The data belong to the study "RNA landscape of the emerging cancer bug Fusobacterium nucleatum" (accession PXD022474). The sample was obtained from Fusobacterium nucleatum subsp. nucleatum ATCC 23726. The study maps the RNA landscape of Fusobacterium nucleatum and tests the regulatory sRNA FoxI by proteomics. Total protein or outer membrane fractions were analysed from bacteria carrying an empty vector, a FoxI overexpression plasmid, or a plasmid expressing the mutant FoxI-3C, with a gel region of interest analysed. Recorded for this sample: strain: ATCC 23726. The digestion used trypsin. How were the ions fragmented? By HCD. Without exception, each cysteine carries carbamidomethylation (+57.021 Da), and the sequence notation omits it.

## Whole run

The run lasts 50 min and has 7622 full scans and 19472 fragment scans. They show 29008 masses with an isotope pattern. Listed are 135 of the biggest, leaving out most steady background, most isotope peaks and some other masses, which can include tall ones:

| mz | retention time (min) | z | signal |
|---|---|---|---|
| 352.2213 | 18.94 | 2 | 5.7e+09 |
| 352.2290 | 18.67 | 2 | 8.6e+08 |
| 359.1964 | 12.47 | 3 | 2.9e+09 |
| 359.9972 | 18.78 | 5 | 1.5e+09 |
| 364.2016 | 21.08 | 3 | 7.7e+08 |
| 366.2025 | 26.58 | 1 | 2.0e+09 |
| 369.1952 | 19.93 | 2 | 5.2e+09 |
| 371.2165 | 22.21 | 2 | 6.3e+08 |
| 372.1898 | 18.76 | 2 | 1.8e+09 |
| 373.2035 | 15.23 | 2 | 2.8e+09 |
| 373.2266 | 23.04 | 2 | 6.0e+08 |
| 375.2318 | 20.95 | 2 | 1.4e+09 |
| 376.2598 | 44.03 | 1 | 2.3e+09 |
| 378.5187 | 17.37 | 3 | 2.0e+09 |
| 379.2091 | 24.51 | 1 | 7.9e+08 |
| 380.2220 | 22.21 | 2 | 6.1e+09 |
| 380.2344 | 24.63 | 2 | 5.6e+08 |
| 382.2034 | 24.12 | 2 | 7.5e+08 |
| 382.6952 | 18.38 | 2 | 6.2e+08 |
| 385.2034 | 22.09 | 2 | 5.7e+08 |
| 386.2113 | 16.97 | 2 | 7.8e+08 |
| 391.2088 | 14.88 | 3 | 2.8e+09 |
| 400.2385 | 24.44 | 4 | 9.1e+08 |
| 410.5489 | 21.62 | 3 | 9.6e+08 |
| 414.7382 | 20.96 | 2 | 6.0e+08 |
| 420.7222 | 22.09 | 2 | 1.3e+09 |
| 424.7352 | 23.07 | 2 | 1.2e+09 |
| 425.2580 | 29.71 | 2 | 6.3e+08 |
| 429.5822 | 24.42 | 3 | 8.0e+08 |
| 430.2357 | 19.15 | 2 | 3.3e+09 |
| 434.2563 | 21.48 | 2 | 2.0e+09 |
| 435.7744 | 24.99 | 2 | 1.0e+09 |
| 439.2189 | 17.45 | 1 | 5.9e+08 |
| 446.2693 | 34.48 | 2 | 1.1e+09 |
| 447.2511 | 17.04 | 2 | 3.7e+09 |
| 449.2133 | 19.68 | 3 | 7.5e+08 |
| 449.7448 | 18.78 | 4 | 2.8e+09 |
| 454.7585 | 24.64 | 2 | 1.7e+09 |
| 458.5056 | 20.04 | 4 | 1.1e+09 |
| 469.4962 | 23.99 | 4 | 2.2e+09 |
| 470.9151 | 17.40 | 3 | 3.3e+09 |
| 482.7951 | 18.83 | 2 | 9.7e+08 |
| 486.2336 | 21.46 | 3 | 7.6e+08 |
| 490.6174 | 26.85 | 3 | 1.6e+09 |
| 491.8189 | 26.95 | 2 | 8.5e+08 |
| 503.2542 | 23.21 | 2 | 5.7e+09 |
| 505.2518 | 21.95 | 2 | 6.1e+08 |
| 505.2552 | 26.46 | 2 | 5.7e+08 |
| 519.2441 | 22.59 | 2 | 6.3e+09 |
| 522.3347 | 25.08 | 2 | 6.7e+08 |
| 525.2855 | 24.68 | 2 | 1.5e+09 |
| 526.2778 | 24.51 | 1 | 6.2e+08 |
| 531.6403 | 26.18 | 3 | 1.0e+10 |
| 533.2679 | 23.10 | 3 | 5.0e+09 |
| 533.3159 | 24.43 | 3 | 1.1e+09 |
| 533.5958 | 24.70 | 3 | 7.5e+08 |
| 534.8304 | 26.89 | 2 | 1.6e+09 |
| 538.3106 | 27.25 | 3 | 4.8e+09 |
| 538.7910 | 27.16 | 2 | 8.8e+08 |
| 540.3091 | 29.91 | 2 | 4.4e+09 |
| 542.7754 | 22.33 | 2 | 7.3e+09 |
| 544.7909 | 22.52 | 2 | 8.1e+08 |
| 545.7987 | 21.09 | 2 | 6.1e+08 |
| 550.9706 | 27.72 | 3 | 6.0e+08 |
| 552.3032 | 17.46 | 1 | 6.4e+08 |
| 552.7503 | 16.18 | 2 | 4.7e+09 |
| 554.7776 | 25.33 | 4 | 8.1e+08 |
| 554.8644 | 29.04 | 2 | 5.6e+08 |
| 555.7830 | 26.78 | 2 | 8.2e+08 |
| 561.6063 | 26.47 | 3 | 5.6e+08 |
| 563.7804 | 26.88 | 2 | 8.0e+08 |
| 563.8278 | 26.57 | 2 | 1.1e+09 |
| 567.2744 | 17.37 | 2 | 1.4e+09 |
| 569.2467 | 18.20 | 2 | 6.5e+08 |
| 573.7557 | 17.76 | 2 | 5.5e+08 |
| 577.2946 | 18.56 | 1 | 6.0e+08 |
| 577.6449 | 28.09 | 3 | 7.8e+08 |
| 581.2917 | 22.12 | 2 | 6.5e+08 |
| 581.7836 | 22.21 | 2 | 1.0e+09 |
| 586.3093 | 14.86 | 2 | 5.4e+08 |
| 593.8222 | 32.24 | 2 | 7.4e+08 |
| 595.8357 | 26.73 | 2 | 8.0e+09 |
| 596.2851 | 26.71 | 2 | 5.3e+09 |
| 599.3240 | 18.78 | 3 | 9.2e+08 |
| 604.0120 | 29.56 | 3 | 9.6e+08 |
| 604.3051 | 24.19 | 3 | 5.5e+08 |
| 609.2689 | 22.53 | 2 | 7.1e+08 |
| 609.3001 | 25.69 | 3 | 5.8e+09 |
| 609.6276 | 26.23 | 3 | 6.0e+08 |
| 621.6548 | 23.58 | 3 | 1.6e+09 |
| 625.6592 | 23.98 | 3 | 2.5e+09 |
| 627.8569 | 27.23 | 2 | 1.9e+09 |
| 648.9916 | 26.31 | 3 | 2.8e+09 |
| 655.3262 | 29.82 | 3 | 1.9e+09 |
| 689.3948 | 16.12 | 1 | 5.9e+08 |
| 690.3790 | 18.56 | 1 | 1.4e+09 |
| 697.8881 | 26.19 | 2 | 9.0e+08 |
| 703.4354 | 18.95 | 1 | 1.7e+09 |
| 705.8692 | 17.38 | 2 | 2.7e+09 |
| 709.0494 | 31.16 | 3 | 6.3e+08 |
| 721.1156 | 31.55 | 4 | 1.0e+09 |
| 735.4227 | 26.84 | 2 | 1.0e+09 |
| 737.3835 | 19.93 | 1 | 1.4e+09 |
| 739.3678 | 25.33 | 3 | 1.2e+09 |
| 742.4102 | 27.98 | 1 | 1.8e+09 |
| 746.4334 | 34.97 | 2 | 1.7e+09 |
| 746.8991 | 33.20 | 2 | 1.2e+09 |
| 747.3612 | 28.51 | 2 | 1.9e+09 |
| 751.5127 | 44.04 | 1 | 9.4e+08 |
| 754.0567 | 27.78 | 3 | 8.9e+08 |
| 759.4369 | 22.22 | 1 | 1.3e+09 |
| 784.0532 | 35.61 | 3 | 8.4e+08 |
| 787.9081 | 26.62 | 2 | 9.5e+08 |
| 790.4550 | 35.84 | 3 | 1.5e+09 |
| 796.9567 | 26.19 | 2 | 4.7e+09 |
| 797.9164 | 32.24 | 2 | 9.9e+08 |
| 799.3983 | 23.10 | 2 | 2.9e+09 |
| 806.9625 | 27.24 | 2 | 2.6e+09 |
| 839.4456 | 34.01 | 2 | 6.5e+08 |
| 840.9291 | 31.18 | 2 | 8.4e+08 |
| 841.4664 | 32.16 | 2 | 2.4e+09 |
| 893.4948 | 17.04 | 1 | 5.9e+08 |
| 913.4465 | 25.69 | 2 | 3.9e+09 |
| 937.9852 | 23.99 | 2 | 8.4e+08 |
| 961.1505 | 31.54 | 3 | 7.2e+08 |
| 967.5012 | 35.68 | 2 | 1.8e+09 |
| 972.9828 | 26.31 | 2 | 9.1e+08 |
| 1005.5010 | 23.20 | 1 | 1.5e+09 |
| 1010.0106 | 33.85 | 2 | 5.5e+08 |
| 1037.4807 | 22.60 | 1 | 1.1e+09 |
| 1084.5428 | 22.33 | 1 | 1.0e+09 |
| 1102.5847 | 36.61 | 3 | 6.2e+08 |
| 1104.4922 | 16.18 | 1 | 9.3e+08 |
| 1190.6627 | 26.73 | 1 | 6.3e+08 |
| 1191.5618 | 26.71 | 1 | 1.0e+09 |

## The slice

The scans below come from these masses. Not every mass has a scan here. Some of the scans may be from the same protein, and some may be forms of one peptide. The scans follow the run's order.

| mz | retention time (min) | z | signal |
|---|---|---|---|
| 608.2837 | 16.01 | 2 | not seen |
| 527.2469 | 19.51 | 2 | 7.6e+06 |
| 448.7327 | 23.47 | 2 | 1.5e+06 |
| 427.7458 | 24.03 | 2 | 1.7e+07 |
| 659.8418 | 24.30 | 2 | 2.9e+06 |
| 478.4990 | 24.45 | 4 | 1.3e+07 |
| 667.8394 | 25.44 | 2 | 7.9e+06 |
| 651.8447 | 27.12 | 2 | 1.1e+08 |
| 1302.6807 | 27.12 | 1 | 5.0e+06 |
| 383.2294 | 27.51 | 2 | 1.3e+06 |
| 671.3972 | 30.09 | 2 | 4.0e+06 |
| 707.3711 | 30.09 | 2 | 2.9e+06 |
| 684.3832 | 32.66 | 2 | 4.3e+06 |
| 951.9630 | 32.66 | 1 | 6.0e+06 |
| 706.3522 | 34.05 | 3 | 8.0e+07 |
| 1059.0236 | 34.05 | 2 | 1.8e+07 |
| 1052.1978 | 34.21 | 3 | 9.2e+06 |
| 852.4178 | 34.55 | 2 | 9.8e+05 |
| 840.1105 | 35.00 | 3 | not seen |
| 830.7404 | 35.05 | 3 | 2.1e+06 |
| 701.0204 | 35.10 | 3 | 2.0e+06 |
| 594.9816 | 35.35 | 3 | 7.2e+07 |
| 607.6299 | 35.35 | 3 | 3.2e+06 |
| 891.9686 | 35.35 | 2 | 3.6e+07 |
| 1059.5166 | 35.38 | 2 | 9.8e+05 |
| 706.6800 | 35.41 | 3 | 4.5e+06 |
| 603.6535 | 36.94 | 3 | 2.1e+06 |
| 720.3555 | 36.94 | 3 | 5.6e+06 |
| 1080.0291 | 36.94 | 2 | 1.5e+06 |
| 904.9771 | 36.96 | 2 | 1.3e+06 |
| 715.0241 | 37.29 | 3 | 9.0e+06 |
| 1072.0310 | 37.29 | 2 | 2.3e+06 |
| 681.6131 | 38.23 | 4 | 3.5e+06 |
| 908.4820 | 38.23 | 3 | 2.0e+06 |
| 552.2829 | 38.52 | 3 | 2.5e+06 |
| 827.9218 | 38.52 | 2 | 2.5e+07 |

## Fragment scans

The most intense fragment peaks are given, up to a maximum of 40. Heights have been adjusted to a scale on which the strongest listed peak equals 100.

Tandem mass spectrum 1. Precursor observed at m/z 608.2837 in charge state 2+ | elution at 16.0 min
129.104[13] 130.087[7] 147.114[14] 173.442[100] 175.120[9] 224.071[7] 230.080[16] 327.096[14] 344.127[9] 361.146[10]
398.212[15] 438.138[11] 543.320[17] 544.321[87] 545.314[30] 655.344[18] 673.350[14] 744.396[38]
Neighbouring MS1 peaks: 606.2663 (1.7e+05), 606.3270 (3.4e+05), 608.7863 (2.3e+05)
ID: DNNQAEPSNVK, 0.90
From: Biotin synthase (bioB, Q8REU0)
Identified fragments:
ion	m/z
y7	744.396
y6-18	655.344
b2	230.080
y6	673.350
b3-17	327.096
y1	147.114
y1-18	129.104
y1-17	130.087

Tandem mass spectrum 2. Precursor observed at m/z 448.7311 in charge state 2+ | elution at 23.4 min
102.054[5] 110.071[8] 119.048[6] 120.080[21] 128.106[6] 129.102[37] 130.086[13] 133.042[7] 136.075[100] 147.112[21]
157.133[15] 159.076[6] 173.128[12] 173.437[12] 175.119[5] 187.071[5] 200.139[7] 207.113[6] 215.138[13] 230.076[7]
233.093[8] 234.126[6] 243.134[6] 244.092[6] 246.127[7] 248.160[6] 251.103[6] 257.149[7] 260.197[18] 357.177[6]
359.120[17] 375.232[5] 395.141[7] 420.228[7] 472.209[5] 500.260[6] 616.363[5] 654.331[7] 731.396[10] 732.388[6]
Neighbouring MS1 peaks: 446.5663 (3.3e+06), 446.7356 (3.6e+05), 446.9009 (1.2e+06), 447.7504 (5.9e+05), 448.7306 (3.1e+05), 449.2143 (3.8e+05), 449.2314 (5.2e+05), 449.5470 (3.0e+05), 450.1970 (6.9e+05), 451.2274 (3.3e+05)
ID: IEAYCIK, 0.95
From: tRNA(Met) cytidine acetate ligase (tmcAL, Q8RFG6)
Identified fragments:
ion	m/z
imm Y	136.075
y1-18	129.102
y1	147.112
y2	260.197
y1-17	130.086
a2	215.138
y3	420.228
y5	654.331
AYC internal	395.141
imm C(cam)	133.042
b2	243.134
imm E	102.054

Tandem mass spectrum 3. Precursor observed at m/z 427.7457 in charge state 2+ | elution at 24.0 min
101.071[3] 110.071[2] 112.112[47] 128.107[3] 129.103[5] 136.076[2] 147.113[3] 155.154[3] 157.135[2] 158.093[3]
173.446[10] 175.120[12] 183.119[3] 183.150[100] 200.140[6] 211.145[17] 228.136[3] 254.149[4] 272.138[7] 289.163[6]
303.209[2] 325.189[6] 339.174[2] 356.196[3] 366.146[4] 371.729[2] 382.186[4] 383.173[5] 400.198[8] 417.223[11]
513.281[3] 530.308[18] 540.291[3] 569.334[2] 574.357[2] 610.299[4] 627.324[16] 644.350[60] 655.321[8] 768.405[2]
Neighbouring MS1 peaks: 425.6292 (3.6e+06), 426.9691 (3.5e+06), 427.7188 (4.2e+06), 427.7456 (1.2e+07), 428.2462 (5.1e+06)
ID: (+26)-ALNLQNR, 0.85
From: Metallo-beta-lactamase domain protein (HMPREF0397_1186, D5RDA1)
Identified fragments:
ion	m/z
a2	183.150
y5	644.350
y4	530.308
b2	211.145
y5-17	627.324
y1	175.120
y3	417.223
y3-17	400.198
y2-17	272.138
LN-28 internal	200.140
y2	289.163
b3	325.189
imm Q	101.071
LN internal	228.136
NLQ internal	356.196
y1-17	158.093
y4-17	513.281

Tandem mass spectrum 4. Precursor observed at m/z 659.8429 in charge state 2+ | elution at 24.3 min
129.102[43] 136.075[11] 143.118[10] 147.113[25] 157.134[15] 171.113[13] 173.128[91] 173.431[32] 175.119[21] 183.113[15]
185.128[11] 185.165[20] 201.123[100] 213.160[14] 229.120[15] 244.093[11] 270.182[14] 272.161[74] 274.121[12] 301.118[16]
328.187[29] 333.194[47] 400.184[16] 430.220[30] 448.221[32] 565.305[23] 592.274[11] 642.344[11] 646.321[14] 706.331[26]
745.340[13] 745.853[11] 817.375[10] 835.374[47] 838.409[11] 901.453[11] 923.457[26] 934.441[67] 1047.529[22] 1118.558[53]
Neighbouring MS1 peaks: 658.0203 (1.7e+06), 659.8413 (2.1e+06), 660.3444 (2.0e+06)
ID: TVAIVENGSW(ox)AR, 0.70
From: Metallo-beta-lactamase domain protein (HMPREF0397_1186, D5RDA1), if the peptide is right
Identified fragments:
ion	m/z
b2	201.123
a2	173.128
b3	272.161
y8	934.441
y10	1118.558
y7	835.374
y3-18	430.220
y6	706.331
y9	1047.529
y1	175.119
IV-28 internal	185.165
VENG internal	400.184
VE internal	229.120
b2-18	183.113
AI-28 internal	157.134
IV internal	213.160
VA internal	171.113
W(ox)A internal	274.121
AI internal	185.128
EN internal	244.093
VA-28 internal	143.118

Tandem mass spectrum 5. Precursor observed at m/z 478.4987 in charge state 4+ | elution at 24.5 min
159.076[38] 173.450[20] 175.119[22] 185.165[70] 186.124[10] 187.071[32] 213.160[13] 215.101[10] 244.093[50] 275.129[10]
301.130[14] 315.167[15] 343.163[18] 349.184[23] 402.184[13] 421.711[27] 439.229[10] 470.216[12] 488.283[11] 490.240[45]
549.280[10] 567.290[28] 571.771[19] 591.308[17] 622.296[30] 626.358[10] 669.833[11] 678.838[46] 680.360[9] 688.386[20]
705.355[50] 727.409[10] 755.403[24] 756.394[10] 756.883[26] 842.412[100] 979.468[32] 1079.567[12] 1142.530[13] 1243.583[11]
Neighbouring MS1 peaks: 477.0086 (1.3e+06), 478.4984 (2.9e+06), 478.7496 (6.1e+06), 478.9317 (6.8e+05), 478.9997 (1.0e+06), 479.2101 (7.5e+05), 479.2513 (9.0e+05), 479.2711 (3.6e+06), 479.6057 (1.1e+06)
ID: LVDAGVLTYHHNLESSR, 0.99
From: Biotin synthase (bioB, Q8REU0)
Identified fragments:
ion	m/z
y7	842.412
a2	185.165
DAG internal	244.093
y6	705.355
y11(2+)	678.838
y8(2+)	490.240
DA-28 internal	159.076
DA internal	187.071
y8	979.468
y10(2+)	622.296
y7(2+)	421.711
y13(2+)	756.883
y3	349.184
y1	175.119
y9(2+)	571.771
VDAG internal	343.163
y5	591.308
YH internal	301.130
y9	1142.530
b2	213.160
y11-18(2+)	669.833
y10	1243.583
VD internal	215.101

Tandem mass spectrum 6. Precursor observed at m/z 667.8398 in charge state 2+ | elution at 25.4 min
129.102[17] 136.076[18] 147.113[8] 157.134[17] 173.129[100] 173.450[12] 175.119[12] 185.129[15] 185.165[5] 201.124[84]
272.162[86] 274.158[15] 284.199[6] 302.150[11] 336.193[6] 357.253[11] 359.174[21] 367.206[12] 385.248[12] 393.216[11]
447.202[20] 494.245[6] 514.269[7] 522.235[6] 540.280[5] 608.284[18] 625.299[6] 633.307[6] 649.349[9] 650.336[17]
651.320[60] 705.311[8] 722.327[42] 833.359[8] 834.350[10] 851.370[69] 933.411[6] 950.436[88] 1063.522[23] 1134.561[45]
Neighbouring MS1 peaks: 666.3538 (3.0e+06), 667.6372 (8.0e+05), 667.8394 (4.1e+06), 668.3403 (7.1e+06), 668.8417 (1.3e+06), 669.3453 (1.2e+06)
ID: TVAIVENGSW(diox)AR, 0.85
From: Metallo-beta-lactamase domain protein (HMPREF0397_1186, D5RDA1)
Identified fragments:
ion	m/z
a2	173.129
y8	950.436
b3	272.162
b2	201.124
y7	851.370
y10	1134.561
y6	722.327
y9	1063.522
y3-17	447.202
y5	608.284
AI-28 internal	157.134
AI internal	185.129
y1	175.119
b4	385.248
a4	357.253
y7-17	834.350
y7-18	833.359
y8-17	933.411
VAI internal	284.199

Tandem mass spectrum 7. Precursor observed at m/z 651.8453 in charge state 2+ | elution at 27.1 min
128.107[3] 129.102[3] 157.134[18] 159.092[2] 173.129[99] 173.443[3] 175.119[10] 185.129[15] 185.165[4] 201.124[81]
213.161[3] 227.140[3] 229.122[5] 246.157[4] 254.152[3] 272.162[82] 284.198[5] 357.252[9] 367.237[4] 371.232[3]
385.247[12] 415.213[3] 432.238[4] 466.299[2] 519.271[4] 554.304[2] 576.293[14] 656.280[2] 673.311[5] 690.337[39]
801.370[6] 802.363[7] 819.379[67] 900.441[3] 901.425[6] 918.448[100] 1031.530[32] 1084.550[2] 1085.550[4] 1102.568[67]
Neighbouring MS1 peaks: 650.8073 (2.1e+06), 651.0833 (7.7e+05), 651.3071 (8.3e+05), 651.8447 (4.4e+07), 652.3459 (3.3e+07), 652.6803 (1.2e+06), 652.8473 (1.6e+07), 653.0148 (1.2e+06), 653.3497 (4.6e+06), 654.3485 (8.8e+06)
Against scan 6, this peptide measures about 31.99 Da lighter. Shared peaks include scan 6's b2, b3, b4 and y1. Moved by the same mass: that scan's y5 to 576.293, y6 to 690.337, y7 to 819.379, y8 to 918.448, y9 to 1031.530.
ID: TVAIVENGSWAR, 0.99
From: Metallo-beta-lactamase domain protein (HMPREF0397_1186, D5RDA1)
Identified fragments:
ion	m/z
y8	918.448
a2	173.129
b3	272.162
b2	201.124
y10	1102.568
y7	819.379
y6	690.337
y9	1031.530
AI-28 internal	157.134
AI internal	185.129
y5	576.293
b4	385.247
y1	175.119
a4	357.252
y8-17	901.425
y7-18	801.370
VAI internal	284.198
y6-17	673.311
y4	519.271
y10-17	1085.550
IV-28 internal	185.165
y2	246.157
y3	432.238
b4-18	367.237
y3-17	415.213
IV internal	213.161
y8-18	900.441
b3-18	254.152
imm W	159.092
y10-18	1084.550

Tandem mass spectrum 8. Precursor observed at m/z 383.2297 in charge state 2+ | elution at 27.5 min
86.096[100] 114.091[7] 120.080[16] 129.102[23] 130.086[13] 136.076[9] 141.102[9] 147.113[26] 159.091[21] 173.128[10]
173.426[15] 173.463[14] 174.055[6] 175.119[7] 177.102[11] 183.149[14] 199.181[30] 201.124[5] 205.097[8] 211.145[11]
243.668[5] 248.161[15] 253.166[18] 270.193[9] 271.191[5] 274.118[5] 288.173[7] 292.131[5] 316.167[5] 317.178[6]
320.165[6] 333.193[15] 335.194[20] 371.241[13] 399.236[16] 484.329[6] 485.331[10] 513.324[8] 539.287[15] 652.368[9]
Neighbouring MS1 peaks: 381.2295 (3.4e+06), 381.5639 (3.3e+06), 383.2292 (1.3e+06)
ID: ILGFSTK, 0.99
From: tRNA(Met) cytidine acetate ligase (tmcAL, Q8RFG6)
Identified fragments:
ion	m/z
imm L/I	86.096
a2	199.181
y1	147.113
y1-18	129.102
y3	335.194
imm F	120.080
y2	248.161
y5	539.287
y1-17	130.086
GF-28 internal	177.102
y6	652.368
GF internal	205.097
GFS internal	292.131
GFS-18 internal	274.118

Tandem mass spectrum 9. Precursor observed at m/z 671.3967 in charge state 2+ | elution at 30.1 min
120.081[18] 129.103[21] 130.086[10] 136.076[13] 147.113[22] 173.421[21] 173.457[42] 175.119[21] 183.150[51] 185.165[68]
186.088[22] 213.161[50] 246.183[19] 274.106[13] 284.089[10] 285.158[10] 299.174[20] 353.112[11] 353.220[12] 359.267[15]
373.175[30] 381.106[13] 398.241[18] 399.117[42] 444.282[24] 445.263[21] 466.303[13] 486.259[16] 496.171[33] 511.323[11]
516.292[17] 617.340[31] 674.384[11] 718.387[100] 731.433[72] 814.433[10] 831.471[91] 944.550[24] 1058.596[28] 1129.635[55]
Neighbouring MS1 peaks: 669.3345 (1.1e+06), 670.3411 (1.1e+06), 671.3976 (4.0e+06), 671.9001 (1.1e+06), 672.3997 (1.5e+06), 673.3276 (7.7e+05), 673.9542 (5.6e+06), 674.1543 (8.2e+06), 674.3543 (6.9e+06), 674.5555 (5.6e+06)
ID: LVANLLTTAGVNR, 0.99
From: Ribose-phosphate pyrophosphokinase (prs, Q8RHM2)
Identified fragments:
ion	m/z
y7	718.387
y8	831.471
a2	185.165
y11	1129.635
b2	213.161
y6	617.340
y10	1058.596
y9	944.550
AN internal	186.088
y1	175.119
ANL internal	299.174
b4	398.241
y5	516.292
b5	511.323
VAN internal	285.158
y8-17	814.433

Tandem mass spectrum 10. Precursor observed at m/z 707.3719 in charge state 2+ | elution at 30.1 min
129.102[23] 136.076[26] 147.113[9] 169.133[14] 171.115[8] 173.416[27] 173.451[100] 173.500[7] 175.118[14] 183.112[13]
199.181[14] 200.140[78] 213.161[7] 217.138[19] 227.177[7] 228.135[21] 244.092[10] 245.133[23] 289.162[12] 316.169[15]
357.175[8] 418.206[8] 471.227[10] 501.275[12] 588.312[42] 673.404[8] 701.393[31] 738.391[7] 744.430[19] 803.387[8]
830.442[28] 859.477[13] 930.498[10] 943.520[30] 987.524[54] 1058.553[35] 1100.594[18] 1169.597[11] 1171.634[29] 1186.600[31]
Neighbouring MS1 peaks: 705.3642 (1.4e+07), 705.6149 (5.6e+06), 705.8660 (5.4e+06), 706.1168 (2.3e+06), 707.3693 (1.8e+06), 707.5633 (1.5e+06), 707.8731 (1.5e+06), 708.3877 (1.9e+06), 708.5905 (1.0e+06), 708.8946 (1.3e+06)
ID: NIQDLEIGLENR, 0.99
From: tRNA(Met) cytidine acetate ligase (tmcAL, Q8RFG6)
Identified fragments:
ion	m/z
a2	200.140
y5	588.312
y9	1058.553
y6	701.393
y10	1186.600
y8	943.520
y7	830.442
b2	228.135
y1	175.118
y2	289.162
y10-17	1169.597
QD internal	244.092
b4	471.227
IG internal	171.115
y3	418.206

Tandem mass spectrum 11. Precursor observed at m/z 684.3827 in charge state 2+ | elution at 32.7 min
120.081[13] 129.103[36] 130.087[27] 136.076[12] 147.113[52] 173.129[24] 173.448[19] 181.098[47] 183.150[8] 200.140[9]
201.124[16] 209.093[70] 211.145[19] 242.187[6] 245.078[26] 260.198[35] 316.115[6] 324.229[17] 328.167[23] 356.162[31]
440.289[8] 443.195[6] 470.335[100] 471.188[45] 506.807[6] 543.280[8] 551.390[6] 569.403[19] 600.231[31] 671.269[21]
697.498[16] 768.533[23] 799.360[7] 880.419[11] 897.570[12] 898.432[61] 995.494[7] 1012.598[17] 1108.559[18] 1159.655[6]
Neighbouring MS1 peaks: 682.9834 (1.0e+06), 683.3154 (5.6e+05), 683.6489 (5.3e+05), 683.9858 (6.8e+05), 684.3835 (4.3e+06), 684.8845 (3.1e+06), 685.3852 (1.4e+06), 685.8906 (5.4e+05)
ID: SSYINIGYPIIK, 0.90
From: tRNA(Met) cytidine acetate ligase (tmcAL, Q8RFG6)
Identified fragments:
ion	m/z
y4	470.335
b8	898.432
y1	147.113
y1-18	129.103
y2	260.198
y1-17	130.087
PII internal	324.229
imm Y	136.076
b8-18	880.419
b9	995.494
y2-18	242.187

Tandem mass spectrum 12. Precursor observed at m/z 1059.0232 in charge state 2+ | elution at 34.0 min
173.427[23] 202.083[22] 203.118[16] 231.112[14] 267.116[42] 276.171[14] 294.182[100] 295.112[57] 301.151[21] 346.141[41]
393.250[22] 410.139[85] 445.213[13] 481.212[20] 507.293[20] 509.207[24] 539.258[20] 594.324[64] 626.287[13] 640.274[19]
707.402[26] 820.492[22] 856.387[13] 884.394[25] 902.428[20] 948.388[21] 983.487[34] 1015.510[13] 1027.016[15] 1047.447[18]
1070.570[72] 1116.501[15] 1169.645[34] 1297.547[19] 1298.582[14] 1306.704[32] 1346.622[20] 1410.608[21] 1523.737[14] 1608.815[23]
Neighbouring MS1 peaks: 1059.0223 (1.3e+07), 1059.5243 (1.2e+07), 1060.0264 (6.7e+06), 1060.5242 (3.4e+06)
ID: M(ox)FDVSNTHVSYLISNVFK, 0.99
From: Metallo-beta-lactamase domain protein (HMPREF0397_1186, D5RDA1)
Identified fragments:
ion	m/z
y2	294.182
b3	410.139
y9	1070.570
y5	594.324
b2	295.112
a2	267.116
b3-64	346.141
y10	1169.645
y11	1306.704
y6	707.402
b8-64	884.394
b4	509.207
y14	1608.815
SN internal	202.083
y7	820.492
y3	393.250
VSN internal	301.151
b8	948.388
b12	1410.608
y4	507.293
a4	481.212
b11	1297.547
b11-18(2+)	640.274
b9	1047.447
p-64(2+)	1027.016
b2-64	231.112
y2-18	276.171
b13	1523.737

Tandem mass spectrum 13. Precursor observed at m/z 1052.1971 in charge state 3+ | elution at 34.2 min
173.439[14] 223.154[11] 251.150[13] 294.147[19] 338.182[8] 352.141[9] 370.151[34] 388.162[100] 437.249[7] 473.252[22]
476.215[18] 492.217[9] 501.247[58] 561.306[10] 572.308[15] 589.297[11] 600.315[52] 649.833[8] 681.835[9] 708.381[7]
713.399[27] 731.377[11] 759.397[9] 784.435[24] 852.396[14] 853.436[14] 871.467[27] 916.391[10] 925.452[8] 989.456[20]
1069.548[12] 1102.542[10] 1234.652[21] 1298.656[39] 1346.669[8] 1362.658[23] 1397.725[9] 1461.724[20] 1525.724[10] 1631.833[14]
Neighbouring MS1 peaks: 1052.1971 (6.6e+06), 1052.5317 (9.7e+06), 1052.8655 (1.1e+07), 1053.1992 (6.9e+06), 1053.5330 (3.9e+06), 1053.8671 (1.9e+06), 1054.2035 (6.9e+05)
ID: YSHIVIASPTYNLGIYPVIHNFVM(ox)DM(ox)K, 0.45; or YSHLVIASPTYNLGIYPVIHNFVM(ox)DM(ox)K, 0.45
From: Metallo-beta-lactamase domain protein (HMPREF0397_1186, D5RDA1)
Identified fragments, assuming the first:
ion	m/z
b3	388.162
b4	501.247
b5	600.315
y11-64	1298.656
b3-18	370.151
b6	713.399
b8	871.467
b7	784.435
y11	1362.658
a4	473.252
y12-64	1461.724
y8-64	989.456
y2	294.147
PTYN internal	476.215
y7-64	852.396
y14-64	1631.833
HI internal	251.150
PTYNL internal	589.297
HI-28 internal	223.154
y12	1525.724
y9-64	1102.542
y7	916.391
y11(2+)	681.835
b12	1346.669
y11-64(2+)	649.833
SHI internal	338.182
PVIHNF internal	708.381
SHIV internal	437.249

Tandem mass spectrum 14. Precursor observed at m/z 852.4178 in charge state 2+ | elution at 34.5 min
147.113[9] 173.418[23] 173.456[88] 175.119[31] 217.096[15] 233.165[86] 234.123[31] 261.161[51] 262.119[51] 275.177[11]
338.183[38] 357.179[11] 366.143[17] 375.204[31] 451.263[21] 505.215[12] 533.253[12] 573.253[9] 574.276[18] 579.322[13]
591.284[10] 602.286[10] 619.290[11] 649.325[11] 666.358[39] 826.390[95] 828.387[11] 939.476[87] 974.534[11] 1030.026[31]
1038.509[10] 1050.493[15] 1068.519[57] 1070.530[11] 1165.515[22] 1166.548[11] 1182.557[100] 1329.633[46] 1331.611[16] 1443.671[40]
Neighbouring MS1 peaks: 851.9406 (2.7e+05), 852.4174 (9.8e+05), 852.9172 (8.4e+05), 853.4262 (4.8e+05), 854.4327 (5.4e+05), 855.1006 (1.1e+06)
ID: LFNFNELCSQIYR, 0.99
From: tRNA(Met) cytidine acetate ligase (tmcAL, Q8RFG6)
Identified fragments:
ion	m/z
y9	1182.557
y6	826.390
y7	939.476
a2	233.165
y8	1068.519
b2	261.161
FN internal	262.119
y10	1329.633
y11	1443.671
y5	666.358
y2	338.183
b3	375.204
y1	175.119
FN-28 internal	234.123
y3	451.263
y4	579.322
b5-17	619.290
NEL internal	357.179

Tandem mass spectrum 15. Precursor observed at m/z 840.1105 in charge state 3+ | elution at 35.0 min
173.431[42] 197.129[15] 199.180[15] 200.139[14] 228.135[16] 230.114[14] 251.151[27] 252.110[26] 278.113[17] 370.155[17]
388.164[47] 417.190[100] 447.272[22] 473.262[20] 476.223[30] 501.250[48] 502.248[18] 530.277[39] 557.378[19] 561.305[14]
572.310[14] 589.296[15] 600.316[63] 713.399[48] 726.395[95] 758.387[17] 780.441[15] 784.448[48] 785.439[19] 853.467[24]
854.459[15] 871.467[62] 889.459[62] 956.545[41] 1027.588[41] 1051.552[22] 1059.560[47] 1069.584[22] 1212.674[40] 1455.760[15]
ID: YSHIVIASPTYNLGIYPVIHNF, 0.50; or YSHLVIASPTYNLGIYPVIHNF, 0.50
From: Metallo-beta-lactamase domain protein (HMPREF0397_1186, D5RDA1)
Identified fragments, assuming the first:
ion	m/z
y3	417.190
y6	726.395
b5	600.316
b8	871.467
y7	889.459
b4	501.250
b7	784.448
b6	713.399
b3	388.164
y9	1059.560
y4	530.277
HI internal	251.151
HN internal	252.110
b8-18	853.467
PVIH internal	447.272
b19(2+)	1051.552
b10	1069.584
YN internal	278.113
b3-18	370.155
NL internal	228.135
PV internal	197.129
PTYNL internal	589.296
NL-28 internal	200.139

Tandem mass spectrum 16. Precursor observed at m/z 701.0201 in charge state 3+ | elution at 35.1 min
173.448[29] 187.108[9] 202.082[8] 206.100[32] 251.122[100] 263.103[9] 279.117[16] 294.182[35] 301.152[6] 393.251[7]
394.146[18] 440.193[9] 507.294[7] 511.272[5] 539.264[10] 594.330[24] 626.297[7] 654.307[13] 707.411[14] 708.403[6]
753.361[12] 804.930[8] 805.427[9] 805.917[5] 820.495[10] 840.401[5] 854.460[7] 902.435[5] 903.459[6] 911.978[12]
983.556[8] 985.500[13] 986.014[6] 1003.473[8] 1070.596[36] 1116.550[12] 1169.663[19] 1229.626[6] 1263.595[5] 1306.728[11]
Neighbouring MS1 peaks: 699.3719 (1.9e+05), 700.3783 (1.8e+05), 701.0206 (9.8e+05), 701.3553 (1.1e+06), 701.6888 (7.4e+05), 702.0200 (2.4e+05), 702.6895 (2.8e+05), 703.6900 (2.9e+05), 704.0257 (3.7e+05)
Compared with scan 12, this peptide measures about 15.99 Da lighter. Recurring here: scan 12's y2, y3, y4, y5, y6, y7, y10 and y11. Moved by the same mass: that scan's b2 to 279.117, b3 to 394.146.
ID: MFDVSNTHVSYLISNVFK, 0.99
From: Metallo-beta-lactamase domain protein (HMPREF0397_1186, D5RDA1)
Identified fragments:
ion	m/z
a2	251.122
y9	1070.596
y2	294.182
y5	594.330
y10	1169.663
b3	394.146
b2	279.117
y6	707.411
y17(2+)	985.500
y16(2+)	911.978
y11	1306.728
y7	820.495
FD internal	263.103
VS internal	187.108
y14(2+)+i	805.427
SNTH internal	440.193
y8	983.556
SN internal	202.082
y14(2+)	804.930
y3	393.251
y4	507.294
y15(2+)	854.460
y16-17(2+)	903.459
VSN internal	301.152

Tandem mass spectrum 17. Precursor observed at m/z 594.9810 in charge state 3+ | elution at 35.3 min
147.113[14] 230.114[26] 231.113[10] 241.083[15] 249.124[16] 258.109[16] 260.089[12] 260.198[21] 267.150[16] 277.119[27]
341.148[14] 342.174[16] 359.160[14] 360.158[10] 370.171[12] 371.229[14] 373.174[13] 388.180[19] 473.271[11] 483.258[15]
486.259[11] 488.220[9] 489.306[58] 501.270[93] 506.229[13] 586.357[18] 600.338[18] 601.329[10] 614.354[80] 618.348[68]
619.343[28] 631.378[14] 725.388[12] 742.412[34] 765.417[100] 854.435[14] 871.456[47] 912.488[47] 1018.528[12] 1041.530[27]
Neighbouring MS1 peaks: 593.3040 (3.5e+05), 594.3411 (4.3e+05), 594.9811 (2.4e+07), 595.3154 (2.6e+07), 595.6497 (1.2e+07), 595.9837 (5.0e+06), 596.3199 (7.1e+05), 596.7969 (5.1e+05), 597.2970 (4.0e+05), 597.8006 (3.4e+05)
ID: KSGDLLQEFFETQIK, 0.99
From: Metallo-beta-lactamase domain protein (HMPREF0397_1186, D5RDA1)
Identified fragments:
ion	m/z
y6	765.417
b5	501.270
b6	614.354
y5	618.348
y4	489.306
b8	871.456
y7	912.488
b7	742.412
y8	1041.530
EF internal	277.119
TQ internal	230.114
y2	260.198
b4	388.180
y5-18	600.338
a6	586.357
EF-28 internal	249.124
QE internal	258.109
b5-18	483.258
b8-17	854.435
y3-17	371.229
ETQ-18 internal	341.148
ETQ internal	359.160
y1	147.113
FETQ internal	506.229
SGDL internal	373.174
b9	1018.528
SGD internal	260.089
b7-17	725.388
b4-18	370.171
a5	473.271

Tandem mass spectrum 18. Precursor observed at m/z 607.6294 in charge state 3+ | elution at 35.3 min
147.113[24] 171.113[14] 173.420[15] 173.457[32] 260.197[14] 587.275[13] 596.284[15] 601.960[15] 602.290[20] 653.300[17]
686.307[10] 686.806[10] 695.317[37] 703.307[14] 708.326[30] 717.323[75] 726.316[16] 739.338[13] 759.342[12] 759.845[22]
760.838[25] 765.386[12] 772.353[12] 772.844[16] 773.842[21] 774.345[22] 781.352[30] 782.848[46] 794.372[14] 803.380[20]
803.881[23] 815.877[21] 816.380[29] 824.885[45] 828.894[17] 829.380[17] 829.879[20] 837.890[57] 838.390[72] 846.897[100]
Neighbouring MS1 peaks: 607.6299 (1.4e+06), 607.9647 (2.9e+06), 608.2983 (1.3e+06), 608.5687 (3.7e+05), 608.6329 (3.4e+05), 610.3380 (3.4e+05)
ID: no confident match

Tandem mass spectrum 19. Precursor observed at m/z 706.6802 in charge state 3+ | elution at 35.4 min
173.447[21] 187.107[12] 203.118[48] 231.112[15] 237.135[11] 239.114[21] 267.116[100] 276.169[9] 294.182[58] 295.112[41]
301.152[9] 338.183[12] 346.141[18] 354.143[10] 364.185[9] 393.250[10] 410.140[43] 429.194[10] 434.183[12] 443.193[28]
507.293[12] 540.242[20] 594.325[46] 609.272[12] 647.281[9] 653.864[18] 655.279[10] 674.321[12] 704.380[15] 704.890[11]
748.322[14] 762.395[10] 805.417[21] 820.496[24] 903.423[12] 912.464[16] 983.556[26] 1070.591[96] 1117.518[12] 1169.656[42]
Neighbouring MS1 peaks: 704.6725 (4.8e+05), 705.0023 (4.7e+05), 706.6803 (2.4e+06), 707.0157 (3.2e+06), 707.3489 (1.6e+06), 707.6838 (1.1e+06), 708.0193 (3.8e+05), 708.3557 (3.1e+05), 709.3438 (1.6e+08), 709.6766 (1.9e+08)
Compared with scan 12, the neutral mass is about 0.99 Da heavier. The peaks in common include that scan's b3, y2, y3, y4, y5, y7, y9 and y10.
ID: M(ox)FDVSN(deam)THVSYLISNVFK, 0.95
From: Metallo-beta-lactamase domain protein (HMPREF0397_1186, D5RDA1)
Identified fragments:
ion	m/z
a2	267.116
y9	1070.591
y2	294.182
y5	594.325
b3	410.140
y10	1169.656
b2	295.112
y8	983.556
y7	820.496
TH internal	239.114
y14(2+)	805.417
y11(2+)	653.864
b3-64	346.141
y16(2+)	912.464
b2-64	231.112
y12(2+)	704.380
y4	507.293
THV internal	338.183
VS internal	187.107
HV internal	237.135
y3	393.250
N(deam)TH internal	354.143
SYL internal	364.185
y2-18	276.169
SNV internal	301.152

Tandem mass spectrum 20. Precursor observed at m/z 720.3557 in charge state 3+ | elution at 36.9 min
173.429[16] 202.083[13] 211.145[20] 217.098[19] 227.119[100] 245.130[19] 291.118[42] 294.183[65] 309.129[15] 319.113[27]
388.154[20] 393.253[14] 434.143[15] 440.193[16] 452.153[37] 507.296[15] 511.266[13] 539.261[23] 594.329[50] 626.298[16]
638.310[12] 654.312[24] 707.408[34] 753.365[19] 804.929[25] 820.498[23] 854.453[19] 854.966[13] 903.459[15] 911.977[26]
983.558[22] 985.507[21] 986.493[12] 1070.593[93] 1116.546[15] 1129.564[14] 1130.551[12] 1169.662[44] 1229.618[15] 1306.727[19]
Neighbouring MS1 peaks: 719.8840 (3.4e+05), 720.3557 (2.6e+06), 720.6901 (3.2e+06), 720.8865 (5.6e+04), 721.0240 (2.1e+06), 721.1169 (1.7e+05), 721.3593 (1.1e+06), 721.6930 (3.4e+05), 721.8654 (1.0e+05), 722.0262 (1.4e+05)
Compared with scan 12, this peptide measures about 42.01 Da heavier. The peaks in common include scan 12's y3, y4, y5, y6, y7, y9, y10 and y11. Moved by the same mass: that scan's b3 to 452.153.
ID: (ac)-M(ox)FDVSNTHVSYLISNVFK, 0.90
From: Metallo-beta-lactamase domain protein (HMPREF0397_1186, D5RDA1)
Identified fragments:
ion	m/z
y9	1070.593
y2	294.183
y5	594.329
y10	1169.662
b3	452.153
y6	707.408
b2-18	319.113
y16(2+)	911.977
y14(2+)	804.929
y7	820.498
y8	983.558
y17(2+)	985.507
b3-64	388.154
y11	1306.727
y15(2+)	854.453
SNTH internal	440.193
a2	309.129
y4	507.296
y16-17(2+)	903.459
b3-18	434.143
y3	393.253
SN internal	202.083

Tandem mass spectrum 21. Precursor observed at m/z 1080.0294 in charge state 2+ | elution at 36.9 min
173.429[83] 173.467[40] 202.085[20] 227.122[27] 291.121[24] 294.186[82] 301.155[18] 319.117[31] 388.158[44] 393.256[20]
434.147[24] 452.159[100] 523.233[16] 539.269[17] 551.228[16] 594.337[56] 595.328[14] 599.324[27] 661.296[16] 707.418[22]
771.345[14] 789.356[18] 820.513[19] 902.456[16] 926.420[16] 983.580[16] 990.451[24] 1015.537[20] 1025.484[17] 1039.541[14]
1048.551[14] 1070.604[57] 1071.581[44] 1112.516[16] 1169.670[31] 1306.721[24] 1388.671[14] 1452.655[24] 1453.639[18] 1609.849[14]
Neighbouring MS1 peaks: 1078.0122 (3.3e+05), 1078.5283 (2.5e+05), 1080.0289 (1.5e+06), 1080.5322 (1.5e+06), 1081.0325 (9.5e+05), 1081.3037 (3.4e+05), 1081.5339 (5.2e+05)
ID: (ac)-M(ox)FDVSNTHVSYLISNVFK, 0.40
From: Metallo-beta-lactamase domain protein (HMPREF0397_1186, D5RDA1), if the peptide is right
Identified fragments:
ion	m/z
b3	452.159
y2	294.186
y9	1070.604
y5	594.337
b3-64	388.158
y10	1169.670
b2-18	319.117
y11	1306.721
b3-18	434.147
b12	1452.655
y6	707.418
y3	393.256
y7	820.513
VSN internal	301.155
b7-64	789.356
b9-64	1025.484
b4	551.228
b11-18(2+)	661.296
y8	983.580
a4	523.233
b10-64	1112.516
b12-64	1388.671

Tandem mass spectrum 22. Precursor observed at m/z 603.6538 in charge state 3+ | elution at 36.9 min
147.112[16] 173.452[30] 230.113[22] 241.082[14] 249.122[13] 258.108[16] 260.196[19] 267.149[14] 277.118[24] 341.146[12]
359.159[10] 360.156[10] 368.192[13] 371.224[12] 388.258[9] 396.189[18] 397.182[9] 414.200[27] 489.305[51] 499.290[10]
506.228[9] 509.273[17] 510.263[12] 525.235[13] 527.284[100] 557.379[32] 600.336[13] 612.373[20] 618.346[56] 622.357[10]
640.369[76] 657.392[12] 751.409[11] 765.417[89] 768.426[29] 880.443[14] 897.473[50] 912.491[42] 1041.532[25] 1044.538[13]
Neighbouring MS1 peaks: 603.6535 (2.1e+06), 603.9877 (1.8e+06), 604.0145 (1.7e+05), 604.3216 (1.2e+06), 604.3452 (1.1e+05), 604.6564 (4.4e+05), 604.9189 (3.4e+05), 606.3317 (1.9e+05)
Compared with scan 17, this peptide measures about 26.02 Da heavier. The peaks in common include that scan's y1, y2, y4, y5, y6, y7 and y8. Moved by the same mass: that scan's b4 to 414.200, b5 to 527.284, b6 to 640.369, b7 to 768.426, b8 to 897.473.
ID: (+26)-KSGDLLQEFFETQIK, 0.90
From: Metallo-beta-lactamase domain protein (HMPREF0397_1186, D5RDA1)
Identified fragments:
ion	m/z
b5	527.284
y6	765.417
b6	640.369
y5	618.346
y4	489.305
b8	897.473
y7	912.491
b7	768.426
b4	414.200
y8	1041.532
EF internal	277.118
TQ internal	230.113
a6	612.373
y2	260.196
b4-18	396.189
b5-18	509.273
y1	147.112
QE internal	258.108
b8-17	880.443
FFET internal	525.235
EF-28 internal	249.122
y5-18	600.336
b9	1044.538
ETQ-18 internal	341.146
y3-17	371.224
b5-17	510.263
b7-17	751.409
a5	499.290
ETQ internal	359.159
b6-18	622.357
FETQ internal	506.228
y3	388.258

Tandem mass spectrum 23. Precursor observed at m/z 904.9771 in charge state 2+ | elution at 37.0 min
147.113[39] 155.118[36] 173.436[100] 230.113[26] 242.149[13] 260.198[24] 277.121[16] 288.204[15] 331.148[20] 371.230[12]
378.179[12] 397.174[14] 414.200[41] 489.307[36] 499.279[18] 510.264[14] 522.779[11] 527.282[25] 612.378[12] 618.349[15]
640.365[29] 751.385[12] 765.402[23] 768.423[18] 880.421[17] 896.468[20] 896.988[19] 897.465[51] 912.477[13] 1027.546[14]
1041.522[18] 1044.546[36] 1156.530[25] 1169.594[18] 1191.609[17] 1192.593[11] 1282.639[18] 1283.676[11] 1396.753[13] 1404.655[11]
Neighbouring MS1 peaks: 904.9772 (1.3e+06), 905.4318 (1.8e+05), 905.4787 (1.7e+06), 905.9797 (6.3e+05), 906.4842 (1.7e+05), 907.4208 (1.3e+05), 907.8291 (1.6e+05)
The same neutral mass as scan 22, in a different charge state and at about the same time. Recurring here: scan 22's b9, y1, y2, y4, y5, y6, y7 and y8.
ID: (+26)-KSGDLLQEFFETQIK, 0.90
From: Metallo-beta-lactamase domain protein (HMPREF0397_1186, D5RDA1)
Identified fragments:
ion	m/z
b8	897.465
b4	414.200
y1	147.113
b9	1044.546
b1	155.118
y4	489.307
b6	640.365
TQ internal	230.113
b5	527.282
y2	260.198
y6	765.402
p-17(2+)	896.468
y8	1041.522
b7	768.423
y9	1169.594
b10	1191.609
EF internal	277.121
y5	618.349
b5-17	510.264
b4-17	397.174
b2	242.149
y7	912.477
y3-17	371.230
b7-17	751.385
b12-17	1404.655
b9(2+)	522.779

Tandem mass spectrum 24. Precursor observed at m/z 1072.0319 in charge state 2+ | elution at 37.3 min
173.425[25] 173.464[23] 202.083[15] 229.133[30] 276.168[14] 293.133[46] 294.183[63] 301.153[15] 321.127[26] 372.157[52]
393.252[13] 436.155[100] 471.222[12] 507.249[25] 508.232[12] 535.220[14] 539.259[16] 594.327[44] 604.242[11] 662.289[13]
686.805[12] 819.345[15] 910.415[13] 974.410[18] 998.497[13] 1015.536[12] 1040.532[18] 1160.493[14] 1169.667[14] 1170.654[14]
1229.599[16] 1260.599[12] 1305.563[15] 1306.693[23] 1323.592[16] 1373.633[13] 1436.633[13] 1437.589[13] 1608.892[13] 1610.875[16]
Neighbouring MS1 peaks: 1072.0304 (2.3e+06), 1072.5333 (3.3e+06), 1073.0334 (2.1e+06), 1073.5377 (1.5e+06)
Relative to scan 12, this peptide measures about 26.02 Da heavier. Shared peaks include that scan's y2, y3, y5 and y10. Moved by the same mass: scan 12's b2 to 321.127, b3 to 436.155, b4 to 535.220, b8 to 974.410, b11 to 1323.592.
ID: (+26)-M(ox)FDVSNTHVSYLISNVFK, 0.85
From: Metallo-beta-lactamase domain protein (HMPREF0397_1186, D5RDA1)
Identified fragments:
ion	m/z
b3	436.155
y2	294.183
b3-64	372.157
a2	293.133
y5	594.327
b2	321.127
b8	974.410
b11	1323.592
VSN internal	301.153
b7-18	819.345
b11-18	1305.563
SN internal	202.083
y10	1169.667
b4	535.220
b10	1160.493
b12	1436.633
y3	393.252
b11(2+)	662.289
b5-18	604.242

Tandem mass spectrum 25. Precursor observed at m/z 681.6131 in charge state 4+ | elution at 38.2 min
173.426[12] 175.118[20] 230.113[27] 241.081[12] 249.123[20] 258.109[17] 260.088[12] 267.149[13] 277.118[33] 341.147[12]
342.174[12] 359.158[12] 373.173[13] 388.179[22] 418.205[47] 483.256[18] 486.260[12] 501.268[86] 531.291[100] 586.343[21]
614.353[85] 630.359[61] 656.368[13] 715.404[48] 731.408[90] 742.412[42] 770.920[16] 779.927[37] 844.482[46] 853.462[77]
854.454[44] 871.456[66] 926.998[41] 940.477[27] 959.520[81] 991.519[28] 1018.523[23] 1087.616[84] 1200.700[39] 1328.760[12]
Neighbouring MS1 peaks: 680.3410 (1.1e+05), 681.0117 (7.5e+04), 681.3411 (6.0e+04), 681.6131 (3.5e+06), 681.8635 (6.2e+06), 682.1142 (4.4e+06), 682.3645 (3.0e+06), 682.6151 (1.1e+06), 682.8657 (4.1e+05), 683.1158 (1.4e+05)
Against scan 17, the neutral mass is about 940.50 Da heavier. Recurring here: that scan's b4, b5, b6, b7, b8 and b9. Shifted by that mass: scan 17's y1 to 1087.616 (y9 here), y2 to 1200.700 (y10 here).
ID: KSGDLLQEFFETQIKDITVLNER, 0.99
From: Metallo-beta-lactamase domain protein (HMPREF0397_1186, D5RDA1)
Identified fragments:
ion	m/z
y4	531.291
y6	731.408
b5	501.268
b6	614.353
y9	1087.616
y8	959.520
y14(2+)	853.462
b8	871.456
y5	630.359
y12(2+)	715.404
y3	418.205
b7	742.412
y15(2+)	926.998
y10	1200.700
y13(2+)	779.927
EF internal	277.118
y16(2+)	991.519
TQ internal	230.113
b16(2+)	940.477
b9	1018.523
b4	388.179
y1	175.118
EF-28 internal	249.123
b5-18	483.256
QE internal	258.109
y13-18(2+)	770.920
y11-17(2+)	656.368
SGDL internal	373.173
SGD internal	260.088
ETQ-18 internal	341.147
y11	1328.760
ETQ internal	359.158

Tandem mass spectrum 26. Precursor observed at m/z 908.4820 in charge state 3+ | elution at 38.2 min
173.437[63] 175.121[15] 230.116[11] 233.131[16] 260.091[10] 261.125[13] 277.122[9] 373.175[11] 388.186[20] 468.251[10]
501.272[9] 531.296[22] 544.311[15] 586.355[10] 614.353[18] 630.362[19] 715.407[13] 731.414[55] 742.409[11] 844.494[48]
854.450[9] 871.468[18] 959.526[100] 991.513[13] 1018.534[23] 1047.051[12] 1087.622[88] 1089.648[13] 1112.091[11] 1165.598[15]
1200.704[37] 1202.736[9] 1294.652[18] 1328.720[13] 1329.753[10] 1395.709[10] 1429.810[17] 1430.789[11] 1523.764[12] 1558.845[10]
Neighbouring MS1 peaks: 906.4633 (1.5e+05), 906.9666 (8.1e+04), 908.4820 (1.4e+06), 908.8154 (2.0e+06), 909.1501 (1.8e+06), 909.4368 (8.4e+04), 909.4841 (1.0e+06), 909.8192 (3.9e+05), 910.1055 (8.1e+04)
The same neutral mass as scan 25, at another charge and at about the same time. Recurring here: scan 25's y4, y5, y6, y8, y9, y10, y12(2+) and y16(2+).
ID: KSGDLLQEFFETQIKDITVLNER, 0.99
From: Metallo-beta-lactamase domain protein (HMPREF0397_1186, D5RDA1)
Identified fragments:
ion	m/z
y8	959.526
y9	1087.622
y6	731.414
y7	844.494
y10	1200.704
b9	1018.534
y4	531.296
b4	388.186
y5	630.362
b6	614.353
b11	1294.652
b8	871.468
y12	1429.810
y9(2+)	544.311
b10	1165.598
y1	175.121
y16(2+)	991.513
y12(2+)	715.407
b13	1523.764
y17-17(2+)	1047.051
b7	742.409
SGDL internal	373.175
TQ internal	230.116
y18(2+)	1112.091
y13	1558.845
SGD internal	260.091
b12	1395.709
EF internal	277.122
b5	501.272

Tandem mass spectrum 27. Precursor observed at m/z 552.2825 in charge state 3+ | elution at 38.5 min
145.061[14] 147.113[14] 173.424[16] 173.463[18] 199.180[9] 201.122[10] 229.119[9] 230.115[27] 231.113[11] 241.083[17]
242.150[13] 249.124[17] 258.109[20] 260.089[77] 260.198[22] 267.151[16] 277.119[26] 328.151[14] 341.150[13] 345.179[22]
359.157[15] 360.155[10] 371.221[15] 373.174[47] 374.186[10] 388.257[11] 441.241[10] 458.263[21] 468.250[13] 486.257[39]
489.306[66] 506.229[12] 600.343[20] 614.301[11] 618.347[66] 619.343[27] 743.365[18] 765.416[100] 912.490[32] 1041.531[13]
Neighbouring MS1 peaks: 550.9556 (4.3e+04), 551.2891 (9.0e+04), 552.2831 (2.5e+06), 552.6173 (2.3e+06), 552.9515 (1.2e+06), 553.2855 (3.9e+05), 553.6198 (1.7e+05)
Against scan 17, this peptide measures about 128.10 Da lighter. The peaks in common include scan 17's y1, y2, y4, y5, y6, y7 and y8. Moved by the same mass: scan 17's b4 to 260.089 (b3 here), b5 to 373.174 (b4 here), b6 to 486.257 (b5 here), b8 to 743.365 (b7 here).
ID: SGDLLQEFFETQIK, 0.99
From: Metallo-beta-lactamase domain protein (HMPREF0397_1186, D5RDA1)
Identified fragments:
ion	m/z
y6	765.416
b3	260.089
y5	618.347
y4	489.306
b4	373.174
b5	486.257
y7	912.490
TQ internal	230.115
EF internal	277.119
a4	345.179
y2	260.198
a5	458.263
y5-18	600.343
QE internal	258.109
b7	743.365
EF-28 internal	249.124
ETQ internal	359.157
b2	145.061
y1	147.113
LQ internal	242.150
ETQ-18 internal	341.150
y8	1041.531
b5-18	468.250
FETQ internal	506.229
y3	388.257
DL-28 internal	201.122
DL internal	229.119

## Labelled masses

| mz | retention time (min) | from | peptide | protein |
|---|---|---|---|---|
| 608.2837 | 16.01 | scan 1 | DNNQAEPSNVK | bioB |
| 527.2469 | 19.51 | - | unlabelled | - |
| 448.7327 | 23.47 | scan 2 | IEAYCIK | tmcAL |
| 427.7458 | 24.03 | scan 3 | (+26)-ALNLQNR | Metallo-beta-lactamase domain protein (D5RDA1) |
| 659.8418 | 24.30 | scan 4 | TVAIVENGSW(ox)AR (uncertain) | Metallo-beta-lactamase domain protein (D5RDA1), if the peptide is right |
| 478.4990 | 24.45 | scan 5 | LVDAGVLTYHHNLESSR | bioB |
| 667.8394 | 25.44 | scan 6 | TVAIVENGSW(diox)AR | Metallo-beta-lactamase domain protein (D5RDA1) |
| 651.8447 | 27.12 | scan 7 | TVAIVENGSWAR | Metallo-beta-lactamase domain protein (D5RDA1) |
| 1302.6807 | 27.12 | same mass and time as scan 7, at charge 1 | TVAIVENGSWAR | Metallo-beta-lactamase domain protein (D5RDA1) |
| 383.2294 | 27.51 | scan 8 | ILGFSTK | tmcAL |
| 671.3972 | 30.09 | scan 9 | LVANLLTTAGVNR | prs |
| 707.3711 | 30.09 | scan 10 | NIQDLEIGLENR | tmcAL |
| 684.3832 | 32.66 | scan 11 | SSYINIGYPIIK | tmcAL |
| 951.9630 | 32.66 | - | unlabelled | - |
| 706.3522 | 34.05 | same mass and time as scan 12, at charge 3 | M(ox)FDVSNTHVSYLISNVFK | Metallo-beta-lactamase domain protein (D5RDA1) |
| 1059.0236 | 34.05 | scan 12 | M(ox)FDVSNTHVSYLISNVFK | Metallo-beta-lactamase domain protein (D5RDA1) |
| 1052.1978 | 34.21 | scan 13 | YSHIVIASPTYNLGIYPVIHNFVM(ox)DM(ox)K (I or L uncertain) | Metallo-beta-lactamase domain protein (D5RDA1) |
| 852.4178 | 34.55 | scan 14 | LFNFNELCSQIYR | tmcAL |
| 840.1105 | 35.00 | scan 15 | YSHIVIASPTYNLGIYPVIHNF (I or L uncertain) | Metallo-beta-lactamase domain protein (D5RDA1) |
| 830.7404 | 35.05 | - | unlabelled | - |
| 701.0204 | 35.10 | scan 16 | MFDVSNTHVSYLISNVFK | Metallo-beta-lactamase domain protein (D5RDA1) |
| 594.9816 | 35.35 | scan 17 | KSGDLLQEFFETQIK | Metallo-beta-lactamase domain protein (D5RDA1) |
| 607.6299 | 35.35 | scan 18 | unlabelled | - |
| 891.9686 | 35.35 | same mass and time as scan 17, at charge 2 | KSGDLLQEFFETQIK | Metallo-beta-lactamase domain protein (D5RDA1) |
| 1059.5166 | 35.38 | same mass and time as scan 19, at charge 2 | M(ox)FDVSN(deam)THVSYLISNVFK | Metallo-beta-lactamase domain protein (D5RDA1) |
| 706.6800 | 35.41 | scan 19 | M(ox)FDVSN(deam)THVSYLISNVFK | Metallo-beta-lactamase domain protein (D5RDA1) |
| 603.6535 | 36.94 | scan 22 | (+26)-KSGDLLQEFFETQIK | Metallo-beta-lactamase domain protein (D5RDA1) |
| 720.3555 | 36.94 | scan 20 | (ac)-M(ox)FDVSNTHVSYLISNVFK | Metallo-beta-lactamase domain protein (D5RDA1) |
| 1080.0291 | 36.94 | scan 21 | (ac)-M(ox)FDVSNTHVSYLISNVFK (only a guess) | Metallo-beta-lactamase domain protein (D5RDA1), if the peptide is right |
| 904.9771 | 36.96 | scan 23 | (+26)-KSGDLLQEFFETQIK | Metallo-beta-lactamase domain protein (D5RDA1) |
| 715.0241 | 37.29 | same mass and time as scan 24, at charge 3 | (+26)-M(ox)FDVSNTHVSYLISNVFK | Metallo-beta-lactamase domain protein (D5RDA1) |
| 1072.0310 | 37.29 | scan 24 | (+26)-M(ox)FDVSNTHVSYLISNVFK | Metallo-beta-lactamase domain protein (D5RDA1) |
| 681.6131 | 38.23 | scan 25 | KSGDLLQEFFETQIKDITVLNER | Metallo-beta-lactamase domain protein (D5RDA1) |
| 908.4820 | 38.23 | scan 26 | KSGDLLQEFFETQIKDITVLNER | Metallo-beta-lactamase domain protein (D5RDA1) |
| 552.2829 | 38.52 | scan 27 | SGDLLQEFFETQIK | Metallo-beta-lactamase domain protein (D5RDA1) |
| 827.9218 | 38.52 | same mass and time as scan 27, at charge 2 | SGDLLQEFFETQIK | Metallo-beta-lactamase domain protein (D5RDA1) |

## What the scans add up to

- Scans 1 and 5: 2 peptides of Biotin synthase (bioB, Q8REU0). These scans cover residues 23-33 and 194-210 of its 360 residues.
- Scans 2, 8, 10, 11 and 14: 5 peptides of tRNA(Met) cytidine acetate ligase (tmcAL, Q8RFG6). These scans cover residues 172-178, 258-269, 325-331, 368-380 and 383-394 of its 396 residues.
- Scans 3, 6, 7, 12, 13, 15, 16, 17, 19, 20, 22, 23, 24, 25, 26 and 27: 8 peptides of Metallo-beta-lactamase domain protein (HMPREF0397_1186, D5RDA1). These scans cover residues 291-377 of its 405 residues. Scans 4 and 21 may belong here too.